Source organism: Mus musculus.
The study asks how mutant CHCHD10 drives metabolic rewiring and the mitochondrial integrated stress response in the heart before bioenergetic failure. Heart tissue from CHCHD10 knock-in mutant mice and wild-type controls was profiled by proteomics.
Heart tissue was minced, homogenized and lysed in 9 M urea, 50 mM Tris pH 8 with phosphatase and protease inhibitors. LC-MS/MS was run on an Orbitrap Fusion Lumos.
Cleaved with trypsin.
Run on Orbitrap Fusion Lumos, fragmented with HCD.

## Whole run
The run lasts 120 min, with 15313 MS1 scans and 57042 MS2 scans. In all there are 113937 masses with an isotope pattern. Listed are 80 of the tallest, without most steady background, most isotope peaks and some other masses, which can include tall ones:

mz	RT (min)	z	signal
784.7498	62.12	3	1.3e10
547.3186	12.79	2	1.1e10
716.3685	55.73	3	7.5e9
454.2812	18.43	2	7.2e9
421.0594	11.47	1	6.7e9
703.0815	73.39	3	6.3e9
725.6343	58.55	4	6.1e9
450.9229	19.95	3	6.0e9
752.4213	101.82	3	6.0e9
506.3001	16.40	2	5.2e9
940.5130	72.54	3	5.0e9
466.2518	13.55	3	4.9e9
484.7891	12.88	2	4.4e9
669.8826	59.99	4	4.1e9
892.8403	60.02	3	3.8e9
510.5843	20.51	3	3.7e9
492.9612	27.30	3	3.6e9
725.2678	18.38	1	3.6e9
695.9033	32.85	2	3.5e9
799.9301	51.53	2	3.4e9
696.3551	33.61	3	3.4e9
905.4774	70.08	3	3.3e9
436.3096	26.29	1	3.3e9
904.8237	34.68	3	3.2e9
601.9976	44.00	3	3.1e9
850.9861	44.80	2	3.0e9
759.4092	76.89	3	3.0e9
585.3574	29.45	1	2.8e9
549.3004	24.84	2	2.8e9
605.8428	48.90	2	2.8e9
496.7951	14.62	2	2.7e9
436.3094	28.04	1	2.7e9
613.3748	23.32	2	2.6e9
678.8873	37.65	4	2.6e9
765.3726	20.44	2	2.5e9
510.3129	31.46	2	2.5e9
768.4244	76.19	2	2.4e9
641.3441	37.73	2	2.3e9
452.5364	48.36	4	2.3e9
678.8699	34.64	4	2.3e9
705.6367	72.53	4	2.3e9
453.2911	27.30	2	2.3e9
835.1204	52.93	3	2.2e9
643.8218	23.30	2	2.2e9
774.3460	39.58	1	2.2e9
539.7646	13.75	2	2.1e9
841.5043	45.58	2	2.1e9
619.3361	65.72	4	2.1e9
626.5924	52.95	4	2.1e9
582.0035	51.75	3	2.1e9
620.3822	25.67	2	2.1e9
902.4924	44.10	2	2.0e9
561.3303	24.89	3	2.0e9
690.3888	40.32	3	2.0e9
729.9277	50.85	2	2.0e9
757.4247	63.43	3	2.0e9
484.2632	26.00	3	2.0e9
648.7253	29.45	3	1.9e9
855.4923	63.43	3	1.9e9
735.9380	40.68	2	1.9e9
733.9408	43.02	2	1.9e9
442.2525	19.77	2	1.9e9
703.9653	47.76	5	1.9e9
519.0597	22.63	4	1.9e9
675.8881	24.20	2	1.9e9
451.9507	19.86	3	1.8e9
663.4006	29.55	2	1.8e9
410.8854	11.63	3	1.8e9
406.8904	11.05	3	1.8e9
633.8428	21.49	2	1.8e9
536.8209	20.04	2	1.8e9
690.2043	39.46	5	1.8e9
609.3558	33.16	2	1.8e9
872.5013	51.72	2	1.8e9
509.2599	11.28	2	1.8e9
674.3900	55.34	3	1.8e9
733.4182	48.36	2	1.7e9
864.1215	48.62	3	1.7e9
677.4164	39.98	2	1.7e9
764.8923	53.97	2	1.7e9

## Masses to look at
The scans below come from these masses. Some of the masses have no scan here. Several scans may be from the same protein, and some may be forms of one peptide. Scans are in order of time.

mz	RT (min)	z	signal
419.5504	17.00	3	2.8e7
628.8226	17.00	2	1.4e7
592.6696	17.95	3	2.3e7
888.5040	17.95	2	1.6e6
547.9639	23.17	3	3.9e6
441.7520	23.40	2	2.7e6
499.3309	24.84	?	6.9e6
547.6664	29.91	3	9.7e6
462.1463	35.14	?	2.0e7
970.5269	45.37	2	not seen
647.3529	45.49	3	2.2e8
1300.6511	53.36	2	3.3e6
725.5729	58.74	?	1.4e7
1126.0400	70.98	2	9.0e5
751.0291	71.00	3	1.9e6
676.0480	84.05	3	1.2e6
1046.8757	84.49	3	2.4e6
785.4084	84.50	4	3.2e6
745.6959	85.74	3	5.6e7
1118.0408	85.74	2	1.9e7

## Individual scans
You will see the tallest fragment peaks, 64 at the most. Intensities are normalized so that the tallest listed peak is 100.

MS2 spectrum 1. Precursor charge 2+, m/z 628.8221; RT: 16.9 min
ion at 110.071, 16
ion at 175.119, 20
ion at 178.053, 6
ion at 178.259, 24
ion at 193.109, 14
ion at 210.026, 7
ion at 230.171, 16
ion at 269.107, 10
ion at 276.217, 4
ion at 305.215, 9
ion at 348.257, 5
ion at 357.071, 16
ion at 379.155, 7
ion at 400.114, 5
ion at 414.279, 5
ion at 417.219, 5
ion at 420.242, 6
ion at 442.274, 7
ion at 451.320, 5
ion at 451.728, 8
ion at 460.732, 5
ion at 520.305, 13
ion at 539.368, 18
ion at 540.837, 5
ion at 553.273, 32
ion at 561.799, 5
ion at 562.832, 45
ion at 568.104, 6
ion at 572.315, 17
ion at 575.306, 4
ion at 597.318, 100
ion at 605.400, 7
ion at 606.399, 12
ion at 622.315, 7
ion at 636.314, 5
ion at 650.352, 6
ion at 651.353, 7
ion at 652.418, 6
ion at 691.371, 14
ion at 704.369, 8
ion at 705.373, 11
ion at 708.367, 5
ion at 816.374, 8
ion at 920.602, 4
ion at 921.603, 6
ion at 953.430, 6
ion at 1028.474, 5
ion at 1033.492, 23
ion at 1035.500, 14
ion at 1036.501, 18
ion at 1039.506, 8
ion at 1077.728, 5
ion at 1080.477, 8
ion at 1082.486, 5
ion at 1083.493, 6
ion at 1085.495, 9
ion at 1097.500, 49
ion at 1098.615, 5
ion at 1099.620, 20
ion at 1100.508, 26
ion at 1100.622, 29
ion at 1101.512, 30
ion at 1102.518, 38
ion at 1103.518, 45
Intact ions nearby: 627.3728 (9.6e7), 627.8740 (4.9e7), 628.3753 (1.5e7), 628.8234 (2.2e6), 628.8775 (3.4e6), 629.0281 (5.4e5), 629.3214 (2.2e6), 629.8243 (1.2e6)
Peak assignments: 175.119 -> y1; 553.273 -> y4; 442.274 -> b1; 704.369 -> b3; 451.728 -> b5-NH3 2+; 414.279 -> a1; 110.071 -> Imm-H; 305.215 -> intact tag
Candidates, best first: {"[TMTpro]-HFDQSYR": 0.65}
Protein: Myomesin 2 (Myom2, Q14BI5), if the peptide is right

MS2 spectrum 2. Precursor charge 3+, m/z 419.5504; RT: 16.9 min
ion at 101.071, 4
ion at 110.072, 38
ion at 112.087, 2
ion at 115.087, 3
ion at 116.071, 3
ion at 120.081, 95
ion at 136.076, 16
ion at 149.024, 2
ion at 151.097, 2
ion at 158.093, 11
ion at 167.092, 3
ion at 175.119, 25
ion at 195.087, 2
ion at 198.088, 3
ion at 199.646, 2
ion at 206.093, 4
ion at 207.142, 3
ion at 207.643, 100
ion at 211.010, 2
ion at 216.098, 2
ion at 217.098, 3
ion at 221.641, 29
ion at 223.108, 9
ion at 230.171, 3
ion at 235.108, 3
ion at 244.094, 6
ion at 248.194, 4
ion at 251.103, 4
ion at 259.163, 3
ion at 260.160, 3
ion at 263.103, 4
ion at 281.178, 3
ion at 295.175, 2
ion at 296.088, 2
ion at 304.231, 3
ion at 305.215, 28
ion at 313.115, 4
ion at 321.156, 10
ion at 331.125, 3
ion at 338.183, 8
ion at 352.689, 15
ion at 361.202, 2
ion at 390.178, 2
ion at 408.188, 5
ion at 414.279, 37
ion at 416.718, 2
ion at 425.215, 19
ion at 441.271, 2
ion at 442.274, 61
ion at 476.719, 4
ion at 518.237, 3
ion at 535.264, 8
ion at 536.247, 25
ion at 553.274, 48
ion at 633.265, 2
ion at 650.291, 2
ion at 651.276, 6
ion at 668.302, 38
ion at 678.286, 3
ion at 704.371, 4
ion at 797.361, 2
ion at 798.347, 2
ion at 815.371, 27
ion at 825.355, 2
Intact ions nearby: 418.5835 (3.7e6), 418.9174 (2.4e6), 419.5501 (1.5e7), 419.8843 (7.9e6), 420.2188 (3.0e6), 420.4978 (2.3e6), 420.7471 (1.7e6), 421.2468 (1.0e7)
Peak assignments: 175.119 -> y1; 338.183 -> y2; 425.215 -> y3; 553.274 -> y4; 668.302 -> y5; 815.371 -> y6; 408.188 -> y6 2+; 442.274 -> b1; 221.641 -> b1 2+; 295.175 -> b2 2+; 704.371 -> b3; 352.689 -> b3 2+; 416.718 -> b4 2+; 158.093 -> y1-NH3; 321.156 -> y2-NH3; 535.264 -> y4-H2O; 536.247 -> y4-NH3; 650.291 -> y5-H2O; 651.276 -> y5-NH3; 797.361 -> y6-H2O; 798.347 -> y6-NH3; 414.279 -> a1; 198.088 -> int QS-H2O; 216.098 -> int QS; 223.108 -> int SY-CO; 235.108 -> int FD-CO; 244.094 -> int DQ; 251.103 -> int SY; 263.103 -> int FD; 313.115 -> int DQS-H2O; 331.125 -> int DQS; 101.071 -> Imm-Q; 110.072 -> Imm-H; 112.087 -> Imm-R-NH3; 120.081 -> Imm-F; 136.076 -> Imm-Y; 305.215 -> intact tag
Candidates, best first: {"[TMTpro]-HFDQSYR": 0.99}
Protein: Myomesin 2 (Myom2, Q14BI5)

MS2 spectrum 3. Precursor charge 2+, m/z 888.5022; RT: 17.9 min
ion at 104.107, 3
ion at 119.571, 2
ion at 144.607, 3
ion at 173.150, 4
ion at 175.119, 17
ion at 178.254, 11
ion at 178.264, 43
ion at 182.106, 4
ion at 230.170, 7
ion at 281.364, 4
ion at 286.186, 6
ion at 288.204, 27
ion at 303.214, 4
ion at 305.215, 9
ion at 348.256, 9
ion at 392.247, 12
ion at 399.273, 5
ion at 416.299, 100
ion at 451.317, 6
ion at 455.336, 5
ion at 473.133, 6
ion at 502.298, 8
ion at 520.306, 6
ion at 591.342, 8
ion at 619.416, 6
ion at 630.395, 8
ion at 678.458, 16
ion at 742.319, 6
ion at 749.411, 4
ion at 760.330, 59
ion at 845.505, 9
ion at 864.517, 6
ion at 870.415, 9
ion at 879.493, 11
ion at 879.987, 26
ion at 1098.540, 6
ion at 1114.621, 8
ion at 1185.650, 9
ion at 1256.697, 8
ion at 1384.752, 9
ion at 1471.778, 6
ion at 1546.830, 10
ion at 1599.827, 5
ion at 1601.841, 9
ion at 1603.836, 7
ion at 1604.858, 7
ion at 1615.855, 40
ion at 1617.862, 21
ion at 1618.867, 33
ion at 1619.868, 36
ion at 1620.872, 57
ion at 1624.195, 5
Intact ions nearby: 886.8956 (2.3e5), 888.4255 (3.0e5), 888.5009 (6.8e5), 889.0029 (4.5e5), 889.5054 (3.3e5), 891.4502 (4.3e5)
Peak assignments: 175.119 -> y1; 678.458 -> y3; 864.517 -> y5; 1114.621 -> y7; 1185.650 -> y8; 1256.697 -> y9; 1384.752 -> y10; 392.247 -> b1; 520.306 -> b2; 591.342 -> b3; 749.411 -> b5; 1098.540 -> b8; 502.298 -> b2-H2O; 879.493 -> prec-H2O 2+; 879.987 -> prec-NH3 2+; 305.215 -> intact tag
Candidates, best first: {"[TMTpro]-SQAASYGEAK[TMTpro]R": 0.99}
Protein: Myomesin 2 (Myom2, Q14BI5)

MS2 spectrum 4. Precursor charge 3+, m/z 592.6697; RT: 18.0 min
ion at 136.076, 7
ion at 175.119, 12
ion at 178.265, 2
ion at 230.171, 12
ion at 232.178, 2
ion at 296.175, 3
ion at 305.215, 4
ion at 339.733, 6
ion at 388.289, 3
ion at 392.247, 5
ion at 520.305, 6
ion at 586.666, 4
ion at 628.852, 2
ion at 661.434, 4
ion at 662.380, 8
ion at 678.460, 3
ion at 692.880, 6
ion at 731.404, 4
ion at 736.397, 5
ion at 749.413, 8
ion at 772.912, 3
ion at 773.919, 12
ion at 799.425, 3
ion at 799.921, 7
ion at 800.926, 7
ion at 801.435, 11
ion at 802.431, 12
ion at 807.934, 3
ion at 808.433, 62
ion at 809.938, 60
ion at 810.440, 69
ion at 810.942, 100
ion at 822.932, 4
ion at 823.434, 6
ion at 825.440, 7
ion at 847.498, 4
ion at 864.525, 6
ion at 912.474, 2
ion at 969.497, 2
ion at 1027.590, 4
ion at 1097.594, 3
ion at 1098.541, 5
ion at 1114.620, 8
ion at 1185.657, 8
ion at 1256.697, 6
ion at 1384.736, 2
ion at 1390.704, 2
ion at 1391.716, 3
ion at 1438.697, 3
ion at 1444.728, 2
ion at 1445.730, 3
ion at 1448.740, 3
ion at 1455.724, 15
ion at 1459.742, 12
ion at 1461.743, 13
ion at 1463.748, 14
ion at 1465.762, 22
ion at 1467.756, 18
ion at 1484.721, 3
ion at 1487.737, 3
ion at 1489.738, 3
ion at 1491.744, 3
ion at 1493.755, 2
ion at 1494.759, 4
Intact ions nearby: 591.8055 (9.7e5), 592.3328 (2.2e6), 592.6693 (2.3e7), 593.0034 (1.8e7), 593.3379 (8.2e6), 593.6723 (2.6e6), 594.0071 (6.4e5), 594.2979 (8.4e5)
The same neutral mass as scan 3, at another charge and at about the same time. The peaks in common include that scan's b5, b8, y1, y3, y5, y7, y8 and y9.
Peak assignments: 175.119 -> y1; 678.460 -> y3; 339.733 -> y3 2+; 864.525 -> y5; 1027.590 -> y6; 1114.620 -> y7; 1185.657 -> y8; 1256.697 -> y9; 628.852 -> y9 2+; 692.880 -> y10 2+; 392.247 -> b1; 520.305 -> b2; 662.380 -> b4; 749.413 -> b5; 912.474 -> b6; 969.497 -> b7; 1098.541 -> b8; 661.434 -> y3-NH3; 847.498 -> y5-NH3; 1097.594 -> y7-NH3; 731.404 -> b5-H2O; 586.666 -> prec-H2O 3+; 136.076 -> Imm-Y; 305.215 -> intact tag
Candidates, best first: {"[TMTpro]-SQAASYGEAK[TMTpro]R": 0.99}
Protein: Myomesin 2 (Myom2, Q14BI5)

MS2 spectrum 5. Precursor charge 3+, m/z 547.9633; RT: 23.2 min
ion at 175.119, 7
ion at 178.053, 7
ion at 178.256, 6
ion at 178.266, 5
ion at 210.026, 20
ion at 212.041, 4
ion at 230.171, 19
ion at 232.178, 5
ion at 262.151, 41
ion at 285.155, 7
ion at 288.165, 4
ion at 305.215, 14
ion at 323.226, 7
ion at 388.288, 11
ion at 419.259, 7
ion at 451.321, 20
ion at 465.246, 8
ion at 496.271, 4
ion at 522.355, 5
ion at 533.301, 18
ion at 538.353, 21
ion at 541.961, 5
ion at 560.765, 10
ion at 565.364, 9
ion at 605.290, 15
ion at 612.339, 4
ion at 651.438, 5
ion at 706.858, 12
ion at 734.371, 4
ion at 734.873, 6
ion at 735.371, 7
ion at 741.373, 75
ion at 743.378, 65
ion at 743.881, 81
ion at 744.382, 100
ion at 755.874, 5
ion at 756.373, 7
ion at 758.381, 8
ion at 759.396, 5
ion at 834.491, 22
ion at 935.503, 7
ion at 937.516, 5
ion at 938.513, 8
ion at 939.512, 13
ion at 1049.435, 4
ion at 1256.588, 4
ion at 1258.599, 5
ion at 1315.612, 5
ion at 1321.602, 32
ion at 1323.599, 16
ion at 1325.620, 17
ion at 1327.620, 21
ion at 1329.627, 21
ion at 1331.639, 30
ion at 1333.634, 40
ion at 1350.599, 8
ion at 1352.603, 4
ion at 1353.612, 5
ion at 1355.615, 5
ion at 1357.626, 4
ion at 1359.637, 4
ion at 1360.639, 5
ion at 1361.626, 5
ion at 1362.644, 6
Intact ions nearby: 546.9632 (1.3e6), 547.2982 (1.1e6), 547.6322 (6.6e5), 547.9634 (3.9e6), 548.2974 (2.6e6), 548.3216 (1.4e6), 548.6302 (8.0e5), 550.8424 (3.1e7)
Peak assignments: none
Candidates, best first: none found

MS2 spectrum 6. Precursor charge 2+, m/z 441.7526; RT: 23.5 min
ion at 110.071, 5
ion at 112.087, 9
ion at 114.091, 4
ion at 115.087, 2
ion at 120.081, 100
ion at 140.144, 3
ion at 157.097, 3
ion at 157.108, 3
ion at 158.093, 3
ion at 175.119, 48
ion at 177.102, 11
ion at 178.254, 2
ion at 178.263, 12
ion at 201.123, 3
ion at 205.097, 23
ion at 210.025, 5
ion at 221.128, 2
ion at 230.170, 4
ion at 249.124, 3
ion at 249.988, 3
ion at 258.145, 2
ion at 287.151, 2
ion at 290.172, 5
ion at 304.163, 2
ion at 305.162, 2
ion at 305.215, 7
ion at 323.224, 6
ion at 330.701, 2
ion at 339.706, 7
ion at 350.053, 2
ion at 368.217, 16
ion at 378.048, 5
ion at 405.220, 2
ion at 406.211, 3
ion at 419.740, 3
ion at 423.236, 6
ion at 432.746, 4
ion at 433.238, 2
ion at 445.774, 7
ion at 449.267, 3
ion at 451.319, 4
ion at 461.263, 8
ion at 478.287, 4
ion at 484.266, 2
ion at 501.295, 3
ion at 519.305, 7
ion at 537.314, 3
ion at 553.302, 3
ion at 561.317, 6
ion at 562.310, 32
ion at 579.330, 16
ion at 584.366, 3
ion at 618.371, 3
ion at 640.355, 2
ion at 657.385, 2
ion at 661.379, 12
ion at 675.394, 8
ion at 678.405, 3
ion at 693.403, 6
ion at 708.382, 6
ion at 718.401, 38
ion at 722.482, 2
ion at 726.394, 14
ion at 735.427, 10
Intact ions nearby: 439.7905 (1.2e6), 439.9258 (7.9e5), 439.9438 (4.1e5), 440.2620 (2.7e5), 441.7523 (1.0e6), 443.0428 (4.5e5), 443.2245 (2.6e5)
Peak assignments: 175.119 -> y1; 478.287 -> y3; 290.172 -> y4 2+; 678.405 -> y5; 339.706 -> y5 2+; 735.427 -> y6; 368.217 -> y6 2+; 205.097 -> b2; 304.163 -> b3; 708.382 -> b6; 157.108 -> y1-H2O; 158.093 -> y1-NH3; 461.263 -> y3-NH3; 562.310 -> y4-NH3; 661.379 -> y5-NH3; 330.701 -> y5-H2O 2+; 718.401 -> y6-NH3; 177.102 -> a2; 432.746 -> prec-H2O 2+; 433.238 -> prec-NH3 2+; 157.097 -> int GV; 201.123 -> int VT; 221.128 -> int TF-CO; 249.124 -> int TF; 258.145 -> int GVT; 112.087 -> Imm-R-NH3; 120.081 -> Imm-F
Candidates, best first: {"FGVTFRR": 0.95}
Protein: Myomesin 2 (Myom2, Q14BI5)

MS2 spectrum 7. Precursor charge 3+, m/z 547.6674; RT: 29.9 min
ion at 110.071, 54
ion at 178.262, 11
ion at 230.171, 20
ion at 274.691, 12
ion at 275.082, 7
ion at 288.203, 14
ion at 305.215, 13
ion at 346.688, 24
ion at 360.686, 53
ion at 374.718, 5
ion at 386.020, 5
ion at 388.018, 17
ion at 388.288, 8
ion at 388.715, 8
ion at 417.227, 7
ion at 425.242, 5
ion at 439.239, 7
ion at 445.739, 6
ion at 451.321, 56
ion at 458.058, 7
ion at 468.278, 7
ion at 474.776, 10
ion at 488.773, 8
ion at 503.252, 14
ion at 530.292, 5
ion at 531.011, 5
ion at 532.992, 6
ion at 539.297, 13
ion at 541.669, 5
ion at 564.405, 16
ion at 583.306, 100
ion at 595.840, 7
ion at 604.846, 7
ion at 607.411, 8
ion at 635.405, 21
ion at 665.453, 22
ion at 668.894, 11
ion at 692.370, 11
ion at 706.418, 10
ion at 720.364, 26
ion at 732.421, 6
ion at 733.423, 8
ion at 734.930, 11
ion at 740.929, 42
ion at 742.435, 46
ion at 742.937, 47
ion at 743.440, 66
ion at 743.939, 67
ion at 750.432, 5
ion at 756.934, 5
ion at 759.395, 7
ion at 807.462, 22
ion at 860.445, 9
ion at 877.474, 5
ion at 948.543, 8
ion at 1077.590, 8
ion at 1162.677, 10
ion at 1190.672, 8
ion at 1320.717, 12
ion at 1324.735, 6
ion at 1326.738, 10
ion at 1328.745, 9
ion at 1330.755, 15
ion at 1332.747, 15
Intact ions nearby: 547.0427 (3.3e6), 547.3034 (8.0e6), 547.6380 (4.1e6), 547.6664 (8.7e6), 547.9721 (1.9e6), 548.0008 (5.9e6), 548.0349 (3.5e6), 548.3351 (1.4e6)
Peak assignments: 451.321 -> y1; 564.405 -> y2; 665.453 -> y3; 388.715 -> b4 2+; 877.474 -> b5; 439.239 -> b5 2+; 488.773 -> b6 2+; 1077.590 -> b7; 539.297 -> b7 2+; 1190.672 -> b8; 595.840 -> b8 2+; 759.395 -> b4-NH3; 860.445 -> b5-NH3; 530.292 -> b7-H2O 2+; 1162.677 -> a8; 305.215 -> intact tag
Candidates, best first: {"[TMTpro]-REGETVTLK[TMTpro]": 0.99}
Protein: Myomesin 2 (Myom2, Q14BI5)

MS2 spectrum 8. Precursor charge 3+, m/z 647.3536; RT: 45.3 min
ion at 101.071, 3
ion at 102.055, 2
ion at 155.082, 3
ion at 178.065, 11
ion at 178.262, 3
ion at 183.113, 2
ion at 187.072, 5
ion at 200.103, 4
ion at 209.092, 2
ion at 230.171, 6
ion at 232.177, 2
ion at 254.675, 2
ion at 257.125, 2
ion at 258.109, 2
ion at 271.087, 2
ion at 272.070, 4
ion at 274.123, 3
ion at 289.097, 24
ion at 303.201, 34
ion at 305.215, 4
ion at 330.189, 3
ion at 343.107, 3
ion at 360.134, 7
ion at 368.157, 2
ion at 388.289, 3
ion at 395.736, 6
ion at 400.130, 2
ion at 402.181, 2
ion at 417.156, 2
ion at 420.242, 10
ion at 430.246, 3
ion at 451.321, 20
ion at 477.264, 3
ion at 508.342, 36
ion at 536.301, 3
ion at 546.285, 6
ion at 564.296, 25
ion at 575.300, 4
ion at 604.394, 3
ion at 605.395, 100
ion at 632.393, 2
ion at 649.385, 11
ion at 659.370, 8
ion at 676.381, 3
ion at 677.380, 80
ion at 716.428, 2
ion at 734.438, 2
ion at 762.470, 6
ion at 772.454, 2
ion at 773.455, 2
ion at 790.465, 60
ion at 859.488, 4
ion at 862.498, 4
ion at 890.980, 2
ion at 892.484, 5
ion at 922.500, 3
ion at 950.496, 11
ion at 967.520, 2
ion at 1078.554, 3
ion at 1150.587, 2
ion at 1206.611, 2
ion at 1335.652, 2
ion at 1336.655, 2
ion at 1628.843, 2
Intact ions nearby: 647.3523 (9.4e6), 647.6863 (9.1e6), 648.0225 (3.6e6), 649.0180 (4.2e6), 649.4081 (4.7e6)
Peak assignments: 451.321 -> y1; 508.342 -> y2; 254.675 -> y2 2+; 605.395 -> y3; 303.201 -> y3 2+; 734.438 -> y4; 862.498 -> y6; 1150.587 -> y8; 420.242 -> b1; 477.264 -> b2; 564.296 -> b3; 677.380 -> b4; 790.465 -> b5; 950.496 -> b6; 1078.554 -> b7; 1206.611 -> b9; 1335.652 -> b10; 716.428 -> y4-H2O; 773.455 -> y5-H2O; 546.285 -> b3-H2O; 659.370 -> b4-H2O; 772.454 -> b5-H2O; 536.301 -> a3; 649.385 -> a4; 762.470 -> a5; 922.500 -> a6; 155.082 -> int PG; 187.072 -> int GE; 200.103 -> int QA; 257.125 -> int QAG; 258.109 -> int AGE; 274.123 -> int IC[Carbamidomethyl]; 289.097 -> int C[Carbamidomethyl]Q; 360.134 -> int C[Carbamidomethyl]QA; 402.181 -> int IC[Carbamidomethyl]Q; 417.156 -> int C[Carbamidomethyl]QAG; 101.071 -> Imm-Q; 102.055 -> Imm-E; 305.215 -> intact tag; 1336.655 -> b10 M+1
Candidates, best first: {"[TMTpro]-DGSLIC[Carbamidomethyl]QAGEPGK[TMTpro]": 0.99}
Protein: Myomesin 2 (Myom2, Q14BI5)

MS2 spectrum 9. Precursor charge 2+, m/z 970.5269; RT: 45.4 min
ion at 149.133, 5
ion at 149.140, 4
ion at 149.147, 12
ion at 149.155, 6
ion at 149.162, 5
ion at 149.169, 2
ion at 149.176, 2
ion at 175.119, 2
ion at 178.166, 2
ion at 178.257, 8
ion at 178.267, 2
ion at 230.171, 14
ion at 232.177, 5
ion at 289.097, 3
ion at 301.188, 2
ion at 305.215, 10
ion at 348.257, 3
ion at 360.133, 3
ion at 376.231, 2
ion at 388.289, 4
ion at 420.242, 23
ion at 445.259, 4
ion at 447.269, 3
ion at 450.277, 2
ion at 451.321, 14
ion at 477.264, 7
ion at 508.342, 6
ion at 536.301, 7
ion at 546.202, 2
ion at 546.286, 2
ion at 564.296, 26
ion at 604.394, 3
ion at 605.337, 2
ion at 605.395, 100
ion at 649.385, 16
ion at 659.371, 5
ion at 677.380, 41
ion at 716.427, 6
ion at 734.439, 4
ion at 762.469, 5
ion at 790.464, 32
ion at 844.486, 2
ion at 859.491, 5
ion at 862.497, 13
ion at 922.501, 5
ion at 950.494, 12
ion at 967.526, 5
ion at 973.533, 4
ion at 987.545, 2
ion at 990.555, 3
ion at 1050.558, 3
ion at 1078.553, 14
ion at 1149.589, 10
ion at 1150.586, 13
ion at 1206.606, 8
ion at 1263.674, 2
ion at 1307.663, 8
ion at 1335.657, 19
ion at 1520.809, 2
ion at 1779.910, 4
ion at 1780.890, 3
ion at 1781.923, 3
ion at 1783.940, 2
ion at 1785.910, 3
The same neutral mass as scan 8, in a different charge state and at about the same time. Recurring here: that scan's b9, b10, y1, y2, y3, y4, y6 and y8.
Peak assignments: 451.321 -> y1; 508.342 -> y2; 605.395 -> y3; 734.439 -> y4; 862.497 -> y6; 990.555 -> y7; 1150.586 -> y8; 1263.674 -> y9; 1520.809 -> y12; 420.242 -> b1; 477.264 -> b2; 564.296 -> b3; 677.380 -> b4; 790.464 -> b5; 950.494 -> b6; 1078.553 -> b7; 1149.589 -> b8; 1206.606 -> b9; 1335.657 -> b10; 716.427 -> y4-H2O; 844.486 -> y6-H2O; 973.533 -> y7-NH3; 546.286 -> b3-H2O; 659.371 -> b4-H2O; 536.301 -> a3; 649.385 -> a4; 762.469 -> a5; 922.501 -> a6; 1050.558 -> a7; 1307.663 -> a10; 289.097 -> int C[Carbamidomethyl]Q; 360.133 -> int C[Carbamidomethyl]QA; 305.215 -> intact tag
Candidates, best first: {"[TMTpro]-DGSLIC[Carbamidomethyl]QAGEPGK[TMTpro]": 0.99}
Protein: Myomesin 2 (Myom2, Q14BI5)

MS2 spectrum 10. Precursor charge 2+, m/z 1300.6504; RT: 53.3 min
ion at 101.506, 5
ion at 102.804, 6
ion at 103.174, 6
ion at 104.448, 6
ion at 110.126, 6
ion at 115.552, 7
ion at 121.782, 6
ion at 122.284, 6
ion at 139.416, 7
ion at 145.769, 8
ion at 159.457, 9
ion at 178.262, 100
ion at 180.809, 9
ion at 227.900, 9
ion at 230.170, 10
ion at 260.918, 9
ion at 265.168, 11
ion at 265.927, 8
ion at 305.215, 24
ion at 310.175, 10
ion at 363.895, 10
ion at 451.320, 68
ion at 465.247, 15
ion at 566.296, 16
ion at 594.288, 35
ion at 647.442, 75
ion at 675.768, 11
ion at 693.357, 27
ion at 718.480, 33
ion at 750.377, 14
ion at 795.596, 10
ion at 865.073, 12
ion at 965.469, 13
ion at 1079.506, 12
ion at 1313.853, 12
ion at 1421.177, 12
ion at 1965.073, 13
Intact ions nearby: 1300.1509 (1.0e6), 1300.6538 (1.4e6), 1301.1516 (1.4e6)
Peak assignments: 451.320 -> y1; 647.442 -> y3; 718.480 -> y4; 465.247 -> b1; 594.288 -> b2; 693.357 -> b3; 750.377 -> b4; 965.469 -> b6; 1079.506 -> b7; 566.296 -> a2; 305.215 -> intact tag
Candidates, best first: {"[TMTpro]-C[Carbamidomethyl]EVGTNNWVQC[Carbamidomethyl]NDAPVK[TMTpro] as its M+1 isotope": 0.98}
Protein: Myomesin 2 (Myom2, Q14BI5)

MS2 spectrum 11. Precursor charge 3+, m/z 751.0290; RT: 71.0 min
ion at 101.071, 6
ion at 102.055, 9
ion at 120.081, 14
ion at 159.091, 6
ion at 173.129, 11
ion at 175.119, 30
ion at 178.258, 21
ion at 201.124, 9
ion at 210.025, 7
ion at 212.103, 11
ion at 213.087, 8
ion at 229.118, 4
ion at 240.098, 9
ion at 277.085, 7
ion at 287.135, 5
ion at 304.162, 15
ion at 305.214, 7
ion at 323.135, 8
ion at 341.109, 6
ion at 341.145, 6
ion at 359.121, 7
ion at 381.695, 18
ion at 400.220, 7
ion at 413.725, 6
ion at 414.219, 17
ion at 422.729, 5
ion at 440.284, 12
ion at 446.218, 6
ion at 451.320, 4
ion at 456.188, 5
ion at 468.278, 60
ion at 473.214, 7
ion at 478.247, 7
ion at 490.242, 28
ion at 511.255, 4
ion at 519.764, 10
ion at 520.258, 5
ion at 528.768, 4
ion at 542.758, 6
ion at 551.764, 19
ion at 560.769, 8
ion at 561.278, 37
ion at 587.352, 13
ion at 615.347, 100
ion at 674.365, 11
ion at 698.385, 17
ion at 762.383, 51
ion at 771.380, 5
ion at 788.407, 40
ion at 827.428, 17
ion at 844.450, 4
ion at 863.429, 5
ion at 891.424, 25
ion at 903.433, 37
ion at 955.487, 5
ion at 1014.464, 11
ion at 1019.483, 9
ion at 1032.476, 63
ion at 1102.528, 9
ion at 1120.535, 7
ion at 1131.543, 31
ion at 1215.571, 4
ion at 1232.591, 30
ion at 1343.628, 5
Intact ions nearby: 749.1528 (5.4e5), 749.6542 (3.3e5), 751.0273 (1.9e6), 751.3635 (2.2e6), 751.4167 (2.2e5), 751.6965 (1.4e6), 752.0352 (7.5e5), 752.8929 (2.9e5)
Peak assignments: 175.119 -> y1; 304.162 -> y2; 490.242 -> y3; 561.278 -> y4; 674.365 -> y5; 788.407 -> y6; 903.433 -> y7; 1032.476 -> y8; 1131.543 -> y9; 1232.591 -> y10; 468.278 -> b1; 615.347 -> b2; 762.383 -> b3; 891.424 -> b4; 1019.483 -> b5; 1120.535 -> b6; 287.135 -> y2-NH3; 473.214 -> y3-NH3; 771.380 -> y6-NH3; 1014.464 -> y8-H2O; 1215.571 -> y10-NH3; 1343.628 -> y11-NH3; 698.385 -> b3-CH4SO; 827.428 -> b4-CH4SO; 955.487 -> b5-CH4SO; 1102.528 -> b6-H2O; 440.284 -> a1; 587.352 -> a2; 863.429 -> a4; 173.129 -> int TV-CO; 201.124 -> int TV; 229.118 -> int VE; 277.085 -> int M[Oxidation]E; 341.109 -> int EDN-H2O; 359.121 -> int EDN; 101.071 -> Imm-Q; 102.055 -> Imm-E; 120.081 -> Imm-F; 159.091 -> Imm-W; 305.214 -> intact tag
Candidates, best first: {"[TMTpro]-YFM[Oxidation]EQTVEDNLAWER": 0.99}
Protein: Myomesin 2 (Myom2, Q14BI5)

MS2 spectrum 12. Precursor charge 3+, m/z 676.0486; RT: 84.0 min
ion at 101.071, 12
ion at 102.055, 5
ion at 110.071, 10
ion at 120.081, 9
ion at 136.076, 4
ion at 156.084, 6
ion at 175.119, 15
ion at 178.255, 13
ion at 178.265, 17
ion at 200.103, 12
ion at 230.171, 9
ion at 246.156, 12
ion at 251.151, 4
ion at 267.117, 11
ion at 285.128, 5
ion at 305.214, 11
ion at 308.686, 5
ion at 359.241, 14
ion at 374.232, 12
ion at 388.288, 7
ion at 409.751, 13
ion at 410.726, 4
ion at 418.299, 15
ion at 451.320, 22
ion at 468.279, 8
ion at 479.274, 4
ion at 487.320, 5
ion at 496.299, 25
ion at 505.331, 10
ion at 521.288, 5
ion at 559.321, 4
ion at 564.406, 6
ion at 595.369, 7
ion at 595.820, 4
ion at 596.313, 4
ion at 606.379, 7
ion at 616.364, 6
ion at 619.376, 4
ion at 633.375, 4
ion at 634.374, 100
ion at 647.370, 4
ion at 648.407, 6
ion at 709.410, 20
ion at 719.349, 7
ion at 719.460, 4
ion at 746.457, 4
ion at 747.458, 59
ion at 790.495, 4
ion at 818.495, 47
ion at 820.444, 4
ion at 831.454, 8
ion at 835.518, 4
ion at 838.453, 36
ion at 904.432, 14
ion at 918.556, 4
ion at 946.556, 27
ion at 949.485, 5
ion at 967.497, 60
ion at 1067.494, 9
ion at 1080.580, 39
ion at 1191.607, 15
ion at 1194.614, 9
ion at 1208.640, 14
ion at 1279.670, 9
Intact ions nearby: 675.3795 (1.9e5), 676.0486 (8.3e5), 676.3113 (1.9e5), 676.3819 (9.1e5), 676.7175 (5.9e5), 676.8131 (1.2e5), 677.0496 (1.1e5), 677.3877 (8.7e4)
Peak assignments: 175.119 -> y1; 246.156 -> y2; 359.241 -> y3; 496.299 -> y4; 595.369 -> y5; 709.410 -> y6; 838.453 -> y7; 967.497 -> y8; 1080.580 -> y9; 1208.640 -> y10; 1279.670 -> y11; 418.299 -> b1; 505.331 -> b2; 634.374 -> b3; 747.458 -> b4; 818.495 -> b5; 946.556 -> b6; 479.274 -> y4-NH3; 820.444 -> y7-H2O; 410.726 -> y7-H2O 2+; 949.485 -> y8-H2O; 1191.607 -> y10-NH3; 595.820 -> y10-H2O 2+; 596.313 -> y10-NH3 2+; 487.320 -> b2-H2O; 616.364 -> b3-H2O; 606.379 -> a3; 719.460 -> a4; 790.495 -> a5; 918.556 -> a6; 200.103 -> int AQ; 251.151 -> int HL; 101.071 -> Imm-Q; 102.055 -> Imm-E; 110.071 -> Imm-H; 305.214 -> intact tag
Candidates, best first: {"[TMTpro]-LSELAQLEENVHLAR": 0.99}
Protein: Myomesin 2 (Myom2, Q14BI5)

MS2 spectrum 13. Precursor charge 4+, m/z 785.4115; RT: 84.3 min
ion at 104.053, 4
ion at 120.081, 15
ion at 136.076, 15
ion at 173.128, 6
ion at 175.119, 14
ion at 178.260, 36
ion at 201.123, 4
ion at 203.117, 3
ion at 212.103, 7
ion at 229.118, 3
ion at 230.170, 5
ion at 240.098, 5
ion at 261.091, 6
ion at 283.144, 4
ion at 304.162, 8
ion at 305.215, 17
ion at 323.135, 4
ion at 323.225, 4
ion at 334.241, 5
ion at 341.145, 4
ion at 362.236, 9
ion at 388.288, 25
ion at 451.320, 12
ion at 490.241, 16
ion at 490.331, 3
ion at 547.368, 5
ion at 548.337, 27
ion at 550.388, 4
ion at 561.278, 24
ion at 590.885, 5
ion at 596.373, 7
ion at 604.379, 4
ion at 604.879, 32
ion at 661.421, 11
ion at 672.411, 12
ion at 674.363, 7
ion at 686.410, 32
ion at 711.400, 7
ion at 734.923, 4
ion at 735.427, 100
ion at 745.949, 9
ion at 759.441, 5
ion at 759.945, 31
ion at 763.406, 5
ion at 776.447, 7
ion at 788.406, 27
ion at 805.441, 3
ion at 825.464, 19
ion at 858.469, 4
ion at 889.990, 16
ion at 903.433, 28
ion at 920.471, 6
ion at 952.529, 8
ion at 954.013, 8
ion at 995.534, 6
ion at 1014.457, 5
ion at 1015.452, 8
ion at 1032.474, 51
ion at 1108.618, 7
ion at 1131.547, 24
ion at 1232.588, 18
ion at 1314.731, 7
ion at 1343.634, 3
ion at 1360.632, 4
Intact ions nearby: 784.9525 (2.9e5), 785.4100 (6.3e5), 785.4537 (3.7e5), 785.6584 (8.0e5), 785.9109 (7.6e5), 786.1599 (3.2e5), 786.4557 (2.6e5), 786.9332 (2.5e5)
Compared with scan 11, this peptide measures about 887.55 Da heavier. The peaks in common include scan 11's y3, y4, y5, y6, y7, y8, y9 and y10.
Peak assignments: 175.119 -> y1; 304.162 -> y2; 490.241 -> y3; 561.278 -> y4; 674.363 -> y5; 788.406 -> y6; 903.433 -> y7; 1032.474 -> y8; 1131.547 -> y9; 1232.588 -> y10; 548.337 -> b2; 661.421 -> b3; 776.447 -> b4; 604.879 -> b5 2+; 686.410 -> b6 2+; 759.945 -> b7 2+; 825.464 -> b8 2+; 889.990 -> b9 2+; 954.013 -> b10 2+; 1014.457 -> y8-H2O; 1015.452 -> y8-NH3; 1343.634 -> y11-NH3; 995.534 -> b11-H2O 2+; 173.128 -> int TV-CO; 201.123 -> int TV; 229.118 -> int LD; 261.091 -> int ME; 596.373 -> int K[TMTpro]Y; 711.400 -> int DK[TMTpro]Y; 858.469 -> int DK[TMTpro]YF; 104.053 -> Imm-M; 120.081 -> Imm-F; 136.076 -> Imm-Y; 305.215 -> intact tag
Candidates, best first: {"DK[TMTpro]LDK[TMTpro]YFMEQTVEDNLAWER": 0.98}
Protein: Myomesin 2 (Myom2, Q14BI5)

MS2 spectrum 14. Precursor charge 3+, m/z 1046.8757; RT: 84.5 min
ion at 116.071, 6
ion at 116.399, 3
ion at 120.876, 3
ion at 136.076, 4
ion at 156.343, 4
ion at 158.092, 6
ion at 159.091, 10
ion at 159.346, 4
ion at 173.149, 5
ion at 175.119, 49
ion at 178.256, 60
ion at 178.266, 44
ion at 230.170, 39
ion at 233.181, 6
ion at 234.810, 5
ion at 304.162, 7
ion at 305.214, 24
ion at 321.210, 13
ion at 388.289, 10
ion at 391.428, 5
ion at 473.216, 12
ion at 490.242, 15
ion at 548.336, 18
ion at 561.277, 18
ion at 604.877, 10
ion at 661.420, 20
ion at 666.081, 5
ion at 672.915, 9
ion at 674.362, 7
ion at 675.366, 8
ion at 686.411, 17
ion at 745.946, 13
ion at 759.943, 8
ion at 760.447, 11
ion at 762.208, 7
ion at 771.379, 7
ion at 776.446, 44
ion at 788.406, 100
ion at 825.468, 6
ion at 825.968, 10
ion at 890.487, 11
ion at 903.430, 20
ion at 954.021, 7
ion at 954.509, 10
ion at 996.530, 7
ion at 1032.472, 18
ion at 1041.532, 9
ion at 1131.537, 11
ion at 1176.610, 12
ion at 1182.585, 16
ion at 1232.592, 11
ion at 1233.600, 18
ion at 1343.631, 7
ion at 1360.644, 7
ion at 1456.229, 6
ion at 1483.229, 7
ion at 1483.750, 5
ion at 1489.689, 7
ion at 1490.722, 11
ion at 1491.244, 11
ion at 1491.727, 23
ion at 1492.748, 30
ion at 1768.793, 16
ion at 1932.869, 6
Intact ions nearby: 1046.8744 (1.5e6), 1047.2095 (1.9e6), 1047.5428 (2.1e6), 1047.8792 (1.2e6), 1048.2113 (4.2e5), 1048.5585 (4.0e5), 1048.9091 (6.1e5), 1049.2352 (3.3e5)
Same neutral mass as scan 13, at another charge and at about the same time. The peaks in common include scan 13's y3, y4, y5, y6, y7, y8, y9 and y10.
Peak assignments: 175.119 -> y1; 304.162 -> y2; 490.242 -> y3; 561.277 -> y4; 674.362 -> y5; 788.406 -> y6; 903.430 -> y7; 1032.472 -> y8; 1131.537 -> y9; 1232.592 -> y10; 1360.644 -> y11; 1489.689 -> y12; 548.336 -> b2; 661.420 -> b3; 776.446 -> b4; 604.877 -> b5 2+; 686.411 -> b6 2+; 759.943 -> b7 2+; 825.468 -> b8 2+; 954.021 -> b10 2+; 158.092 -> y1-NH3; 473.216 -> y3-NH3; 771.379 -> y6-NH3; 1343.631 -> y11-NH3; 136.076 -> Imm-Y; 159.091 -> Imm-W; 305.214 -> intact tag; 760.447 -> b7 2+ M+1; 825.968 -> b8 2+ M+1
Candidates, best first: {"DK[TMTpro]LDK[TMTpro]YFMEQTVEDNLAWER": 0.99}
Protein: Myomesin 2 (Myom2, Q14BI5)

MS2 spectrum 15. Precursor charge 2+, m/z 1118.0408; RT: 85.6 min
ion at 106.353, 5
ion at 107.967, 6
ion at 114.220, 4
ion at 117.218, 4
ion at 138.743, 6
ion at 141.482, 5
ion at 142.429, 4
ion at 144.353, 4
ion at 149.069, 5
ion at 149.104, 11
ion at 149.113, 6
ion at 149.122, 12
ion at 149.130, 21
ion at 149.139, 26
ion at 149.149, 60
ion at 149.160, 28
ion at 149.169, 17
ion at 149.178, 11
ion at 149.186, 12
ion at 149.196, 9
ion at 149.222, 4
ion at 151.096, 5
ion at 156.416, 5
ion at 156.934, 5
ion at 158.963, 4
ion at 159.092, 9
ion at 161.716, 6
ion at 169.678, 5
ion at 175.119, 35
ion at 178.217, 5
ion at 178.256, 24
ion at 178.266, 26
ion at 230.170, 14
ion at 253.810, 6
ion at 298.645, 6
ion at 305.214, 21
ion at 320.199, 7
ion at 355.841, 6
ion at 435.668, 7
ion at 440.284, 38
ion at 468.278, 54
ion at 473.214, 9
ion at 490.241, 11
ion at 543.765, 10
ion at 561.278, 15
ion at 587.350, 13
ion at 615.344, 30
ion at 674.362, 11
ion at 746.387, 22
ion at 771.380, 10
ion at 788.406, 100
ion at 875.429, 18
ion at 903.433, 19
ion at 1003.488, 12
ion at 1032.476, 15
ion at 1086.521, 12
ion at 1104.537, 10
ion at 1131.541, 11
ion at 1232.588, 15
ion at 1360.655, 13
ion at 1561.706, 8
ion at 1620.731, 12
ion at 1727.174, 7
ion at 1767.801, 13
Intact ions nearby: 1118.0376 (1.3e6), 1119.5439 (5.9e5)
Compared with scan 11, the neutral mass is about 16.00 Da lighter. The peaks in common include that scan's y3, y4, y5, y6, y7, y8, y9 and y10. Shifted by that mass: that scan's b3 to 746.387, b4 to 875.429, b5 to 1003.488, b6 to 1104.537.
Peak assignments: 175.119 -> y1; 490.241 -> y3; 561.278 -> y4; 674.362 -> y5; 788.406 -> y6; 903.433 -> y7; 1032.476 -> y8; 1131.541 -> y9; 1232.588 -> y10; 1360.655 -> y11; 1620.731 -> y13; 1767.801 -> y14; 468.278 -> b1; 615.344 -> b2; 746.387 -> b3; 875.429 -> b4; 1003.488 -> b5; 1104.537 -> b6; 1561.706 -> b10; 473.214 -> y3-NH3; 771.380 -> y6-NH3; 1086.521 -> b6-H2O; 440.284 -> a1; 587.350 -> a2; 159.092 -> Imm-W; 305.214 -> intact tag
Candidates, best first: {"[TMTpro]-YFMEQTVEDNLAWER": 0.99}
Protein: Myomesin 2 (Myom2, Q14BI5)

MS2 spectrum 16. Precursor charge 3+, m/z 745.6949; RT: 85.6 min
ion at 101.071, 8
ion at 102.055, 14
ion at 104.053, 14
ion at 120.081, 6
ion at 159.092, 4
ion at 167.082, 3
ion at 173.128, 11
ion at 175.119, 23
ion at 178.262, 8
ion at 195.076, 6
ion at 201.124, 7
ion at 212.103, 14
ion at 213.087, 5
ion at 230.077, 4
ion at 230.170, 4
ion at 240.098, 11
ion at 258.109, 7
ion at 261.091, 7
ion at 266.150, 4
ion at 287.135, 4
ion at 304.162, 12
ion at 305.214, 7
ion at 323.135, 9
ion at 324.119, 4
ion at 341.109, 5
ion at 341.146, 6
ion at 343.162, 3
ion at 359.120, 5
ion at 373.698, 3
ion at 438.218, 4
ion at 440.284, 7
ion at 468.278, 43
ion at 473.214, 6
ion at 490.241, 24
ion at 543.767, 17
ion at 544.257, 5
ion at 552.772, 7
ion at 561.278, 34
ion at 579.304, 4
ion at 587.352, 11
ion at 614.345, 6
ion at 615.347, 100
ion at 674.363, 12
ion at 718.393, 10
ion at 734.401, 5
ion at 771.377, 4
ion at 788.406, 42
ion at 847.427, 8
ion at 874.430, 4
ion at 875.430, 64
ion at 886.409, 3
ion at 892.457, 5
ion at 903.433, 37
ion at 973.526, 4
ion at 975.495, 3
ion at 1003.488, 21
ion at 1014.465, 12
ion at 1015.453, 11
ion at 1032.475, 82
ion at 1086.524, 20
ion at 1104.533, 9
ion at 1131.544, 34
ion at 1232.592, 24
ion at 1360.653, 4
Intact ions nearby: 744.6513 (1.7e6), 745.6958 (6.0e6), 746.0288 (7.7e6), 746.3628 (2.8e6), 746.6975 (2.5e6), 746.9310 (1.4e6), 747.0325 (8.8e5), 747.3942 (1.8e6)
Same neutral mass as scan 15, in a different charge state and at about the same time. Recurring here: that scan's y4, y5, y6, y7, y8, y9, y10 and y11.
Peak assignments: 175.119 -> y1; 304.162 -> y2; 490.241 -> y3; 561.278 -> y4; 674.363 -> y5; 788.406 -> y6; 903.433 -> y7; 1032.475 -> y8; 1131.544 -> y9; 1232.592 -> y10; 1360.653 -> y11; 468.278 -> b1; 615.347 -> b2; 875.430 -> b4; 1003.488 -> b5; 1104.533 -> b6; 287.135 -> y2-NH3; 473.214 -> y3-NH3; 544.257 -> y4-NH3; 771.377 -> y6-NH3; 886.409 -> y7-NH3; 1014.465 -> y8-H2O; 1015.453 -> y8-NH3; 1086.524 -> b6-H2O; 440.284 -> a1; 587.352 -> a2; 718.393 -> a3; 975.495 -> a5; 173.128 -> int TV-CO; 201.124 -> int TV; 230.077 -> int DN; 240.098 -> int EQ-H2O; 258.109 -> int EQ; 261.091 -> int ME; 341.109 -> int EDN-H2O; 343.162 -> int DNL; 359.120 -> int EDN; 101.071 -> Imm-Q; 102.055 -> Imm-E; 104.053 -> Imm-M; 120.081 -> Imm-F; 159.092 -> Imm-W; 305.214 -> intact tag
Candidates, best first: {"[TMTpro]-YFMEQTVEDNLAWER": 0.99}
Protein: Myomesin 2 (Myom2, Q14BI5)

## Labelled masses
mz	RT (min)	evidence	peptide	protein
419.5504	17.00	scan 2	[TMTpro]-HFDQSYR	Myom2
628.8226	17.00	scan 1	[TMTpro]-HFDQSYR (uncertain)	Myom2, if the peptide is right
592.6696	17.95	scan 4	[TMTpro]-SQAASYGEAK[TMTpro]R	Myom2
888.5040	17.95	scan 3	[TMTpro]-SQAASYGEAK[TMTpro]R	Myom2
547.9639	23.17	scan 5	not assigned	-
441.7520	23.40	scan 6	FGVTFRR	Myom2
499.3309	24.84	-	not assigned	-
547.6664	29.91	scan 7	[TMTpro]-REGETVTLK[TMTpro]	Myom2
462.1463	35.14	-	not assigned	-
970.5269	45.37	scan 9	[TMTpro]-DGSLIC[Carbamidomethyl]QAGEPGK[TMTpro]	Myom2
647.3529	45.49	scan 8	[TMTpro]-DGSLIC[Carbamidomethyl]QAGEPGK[TMTpro]	Myom2
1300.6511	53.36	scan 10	[TMTpro]-C[Carbamidomethyl]EVGTNNWVQC[Carbamidomethyl]NDAPVK[TMTpro] as its M+1 isotope	Myom2
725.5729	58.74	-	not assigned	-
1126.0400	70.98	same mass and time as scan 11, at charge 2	[TMTpro]-YFM[Oxidation]EQTVEDNLAWER	Myom2
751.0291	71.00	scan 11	[TMTpro]-YFM[Oxidation]EQTVEDNLAWER	Myom2
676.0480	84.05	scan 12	[TMTpro]-LSELAQLEENVHLAR	Myom2
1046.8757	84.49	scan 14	DK[TMTpro]LDK[TMTpro]YFMEQTVEDNLAWER	Myom2
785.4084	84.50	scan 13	DK[TMTpro]LDK[TMTpro]YFMEQTVEDNLAWER	Myom2
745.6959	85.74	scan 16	[TMTpro]-YFMEQTVEDNLAWER	Myom2
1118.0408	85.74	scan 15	[TMTpro]-YFMEQTVEDNLAWER	Myom2

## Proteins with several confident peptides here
- Scans 2, 3, 4, 6, 7, 8, 9, 10, 11, 12, 13, 14, 15 and 16: 9 peptides of Myomesin 2 (Myom2, Q14BI5). These scans cover residues 15-21, 91-101, 105-119, 124-143, 190-202, 284-298 and 422-438 of its 1463 residues. Scan 1 may belong here too.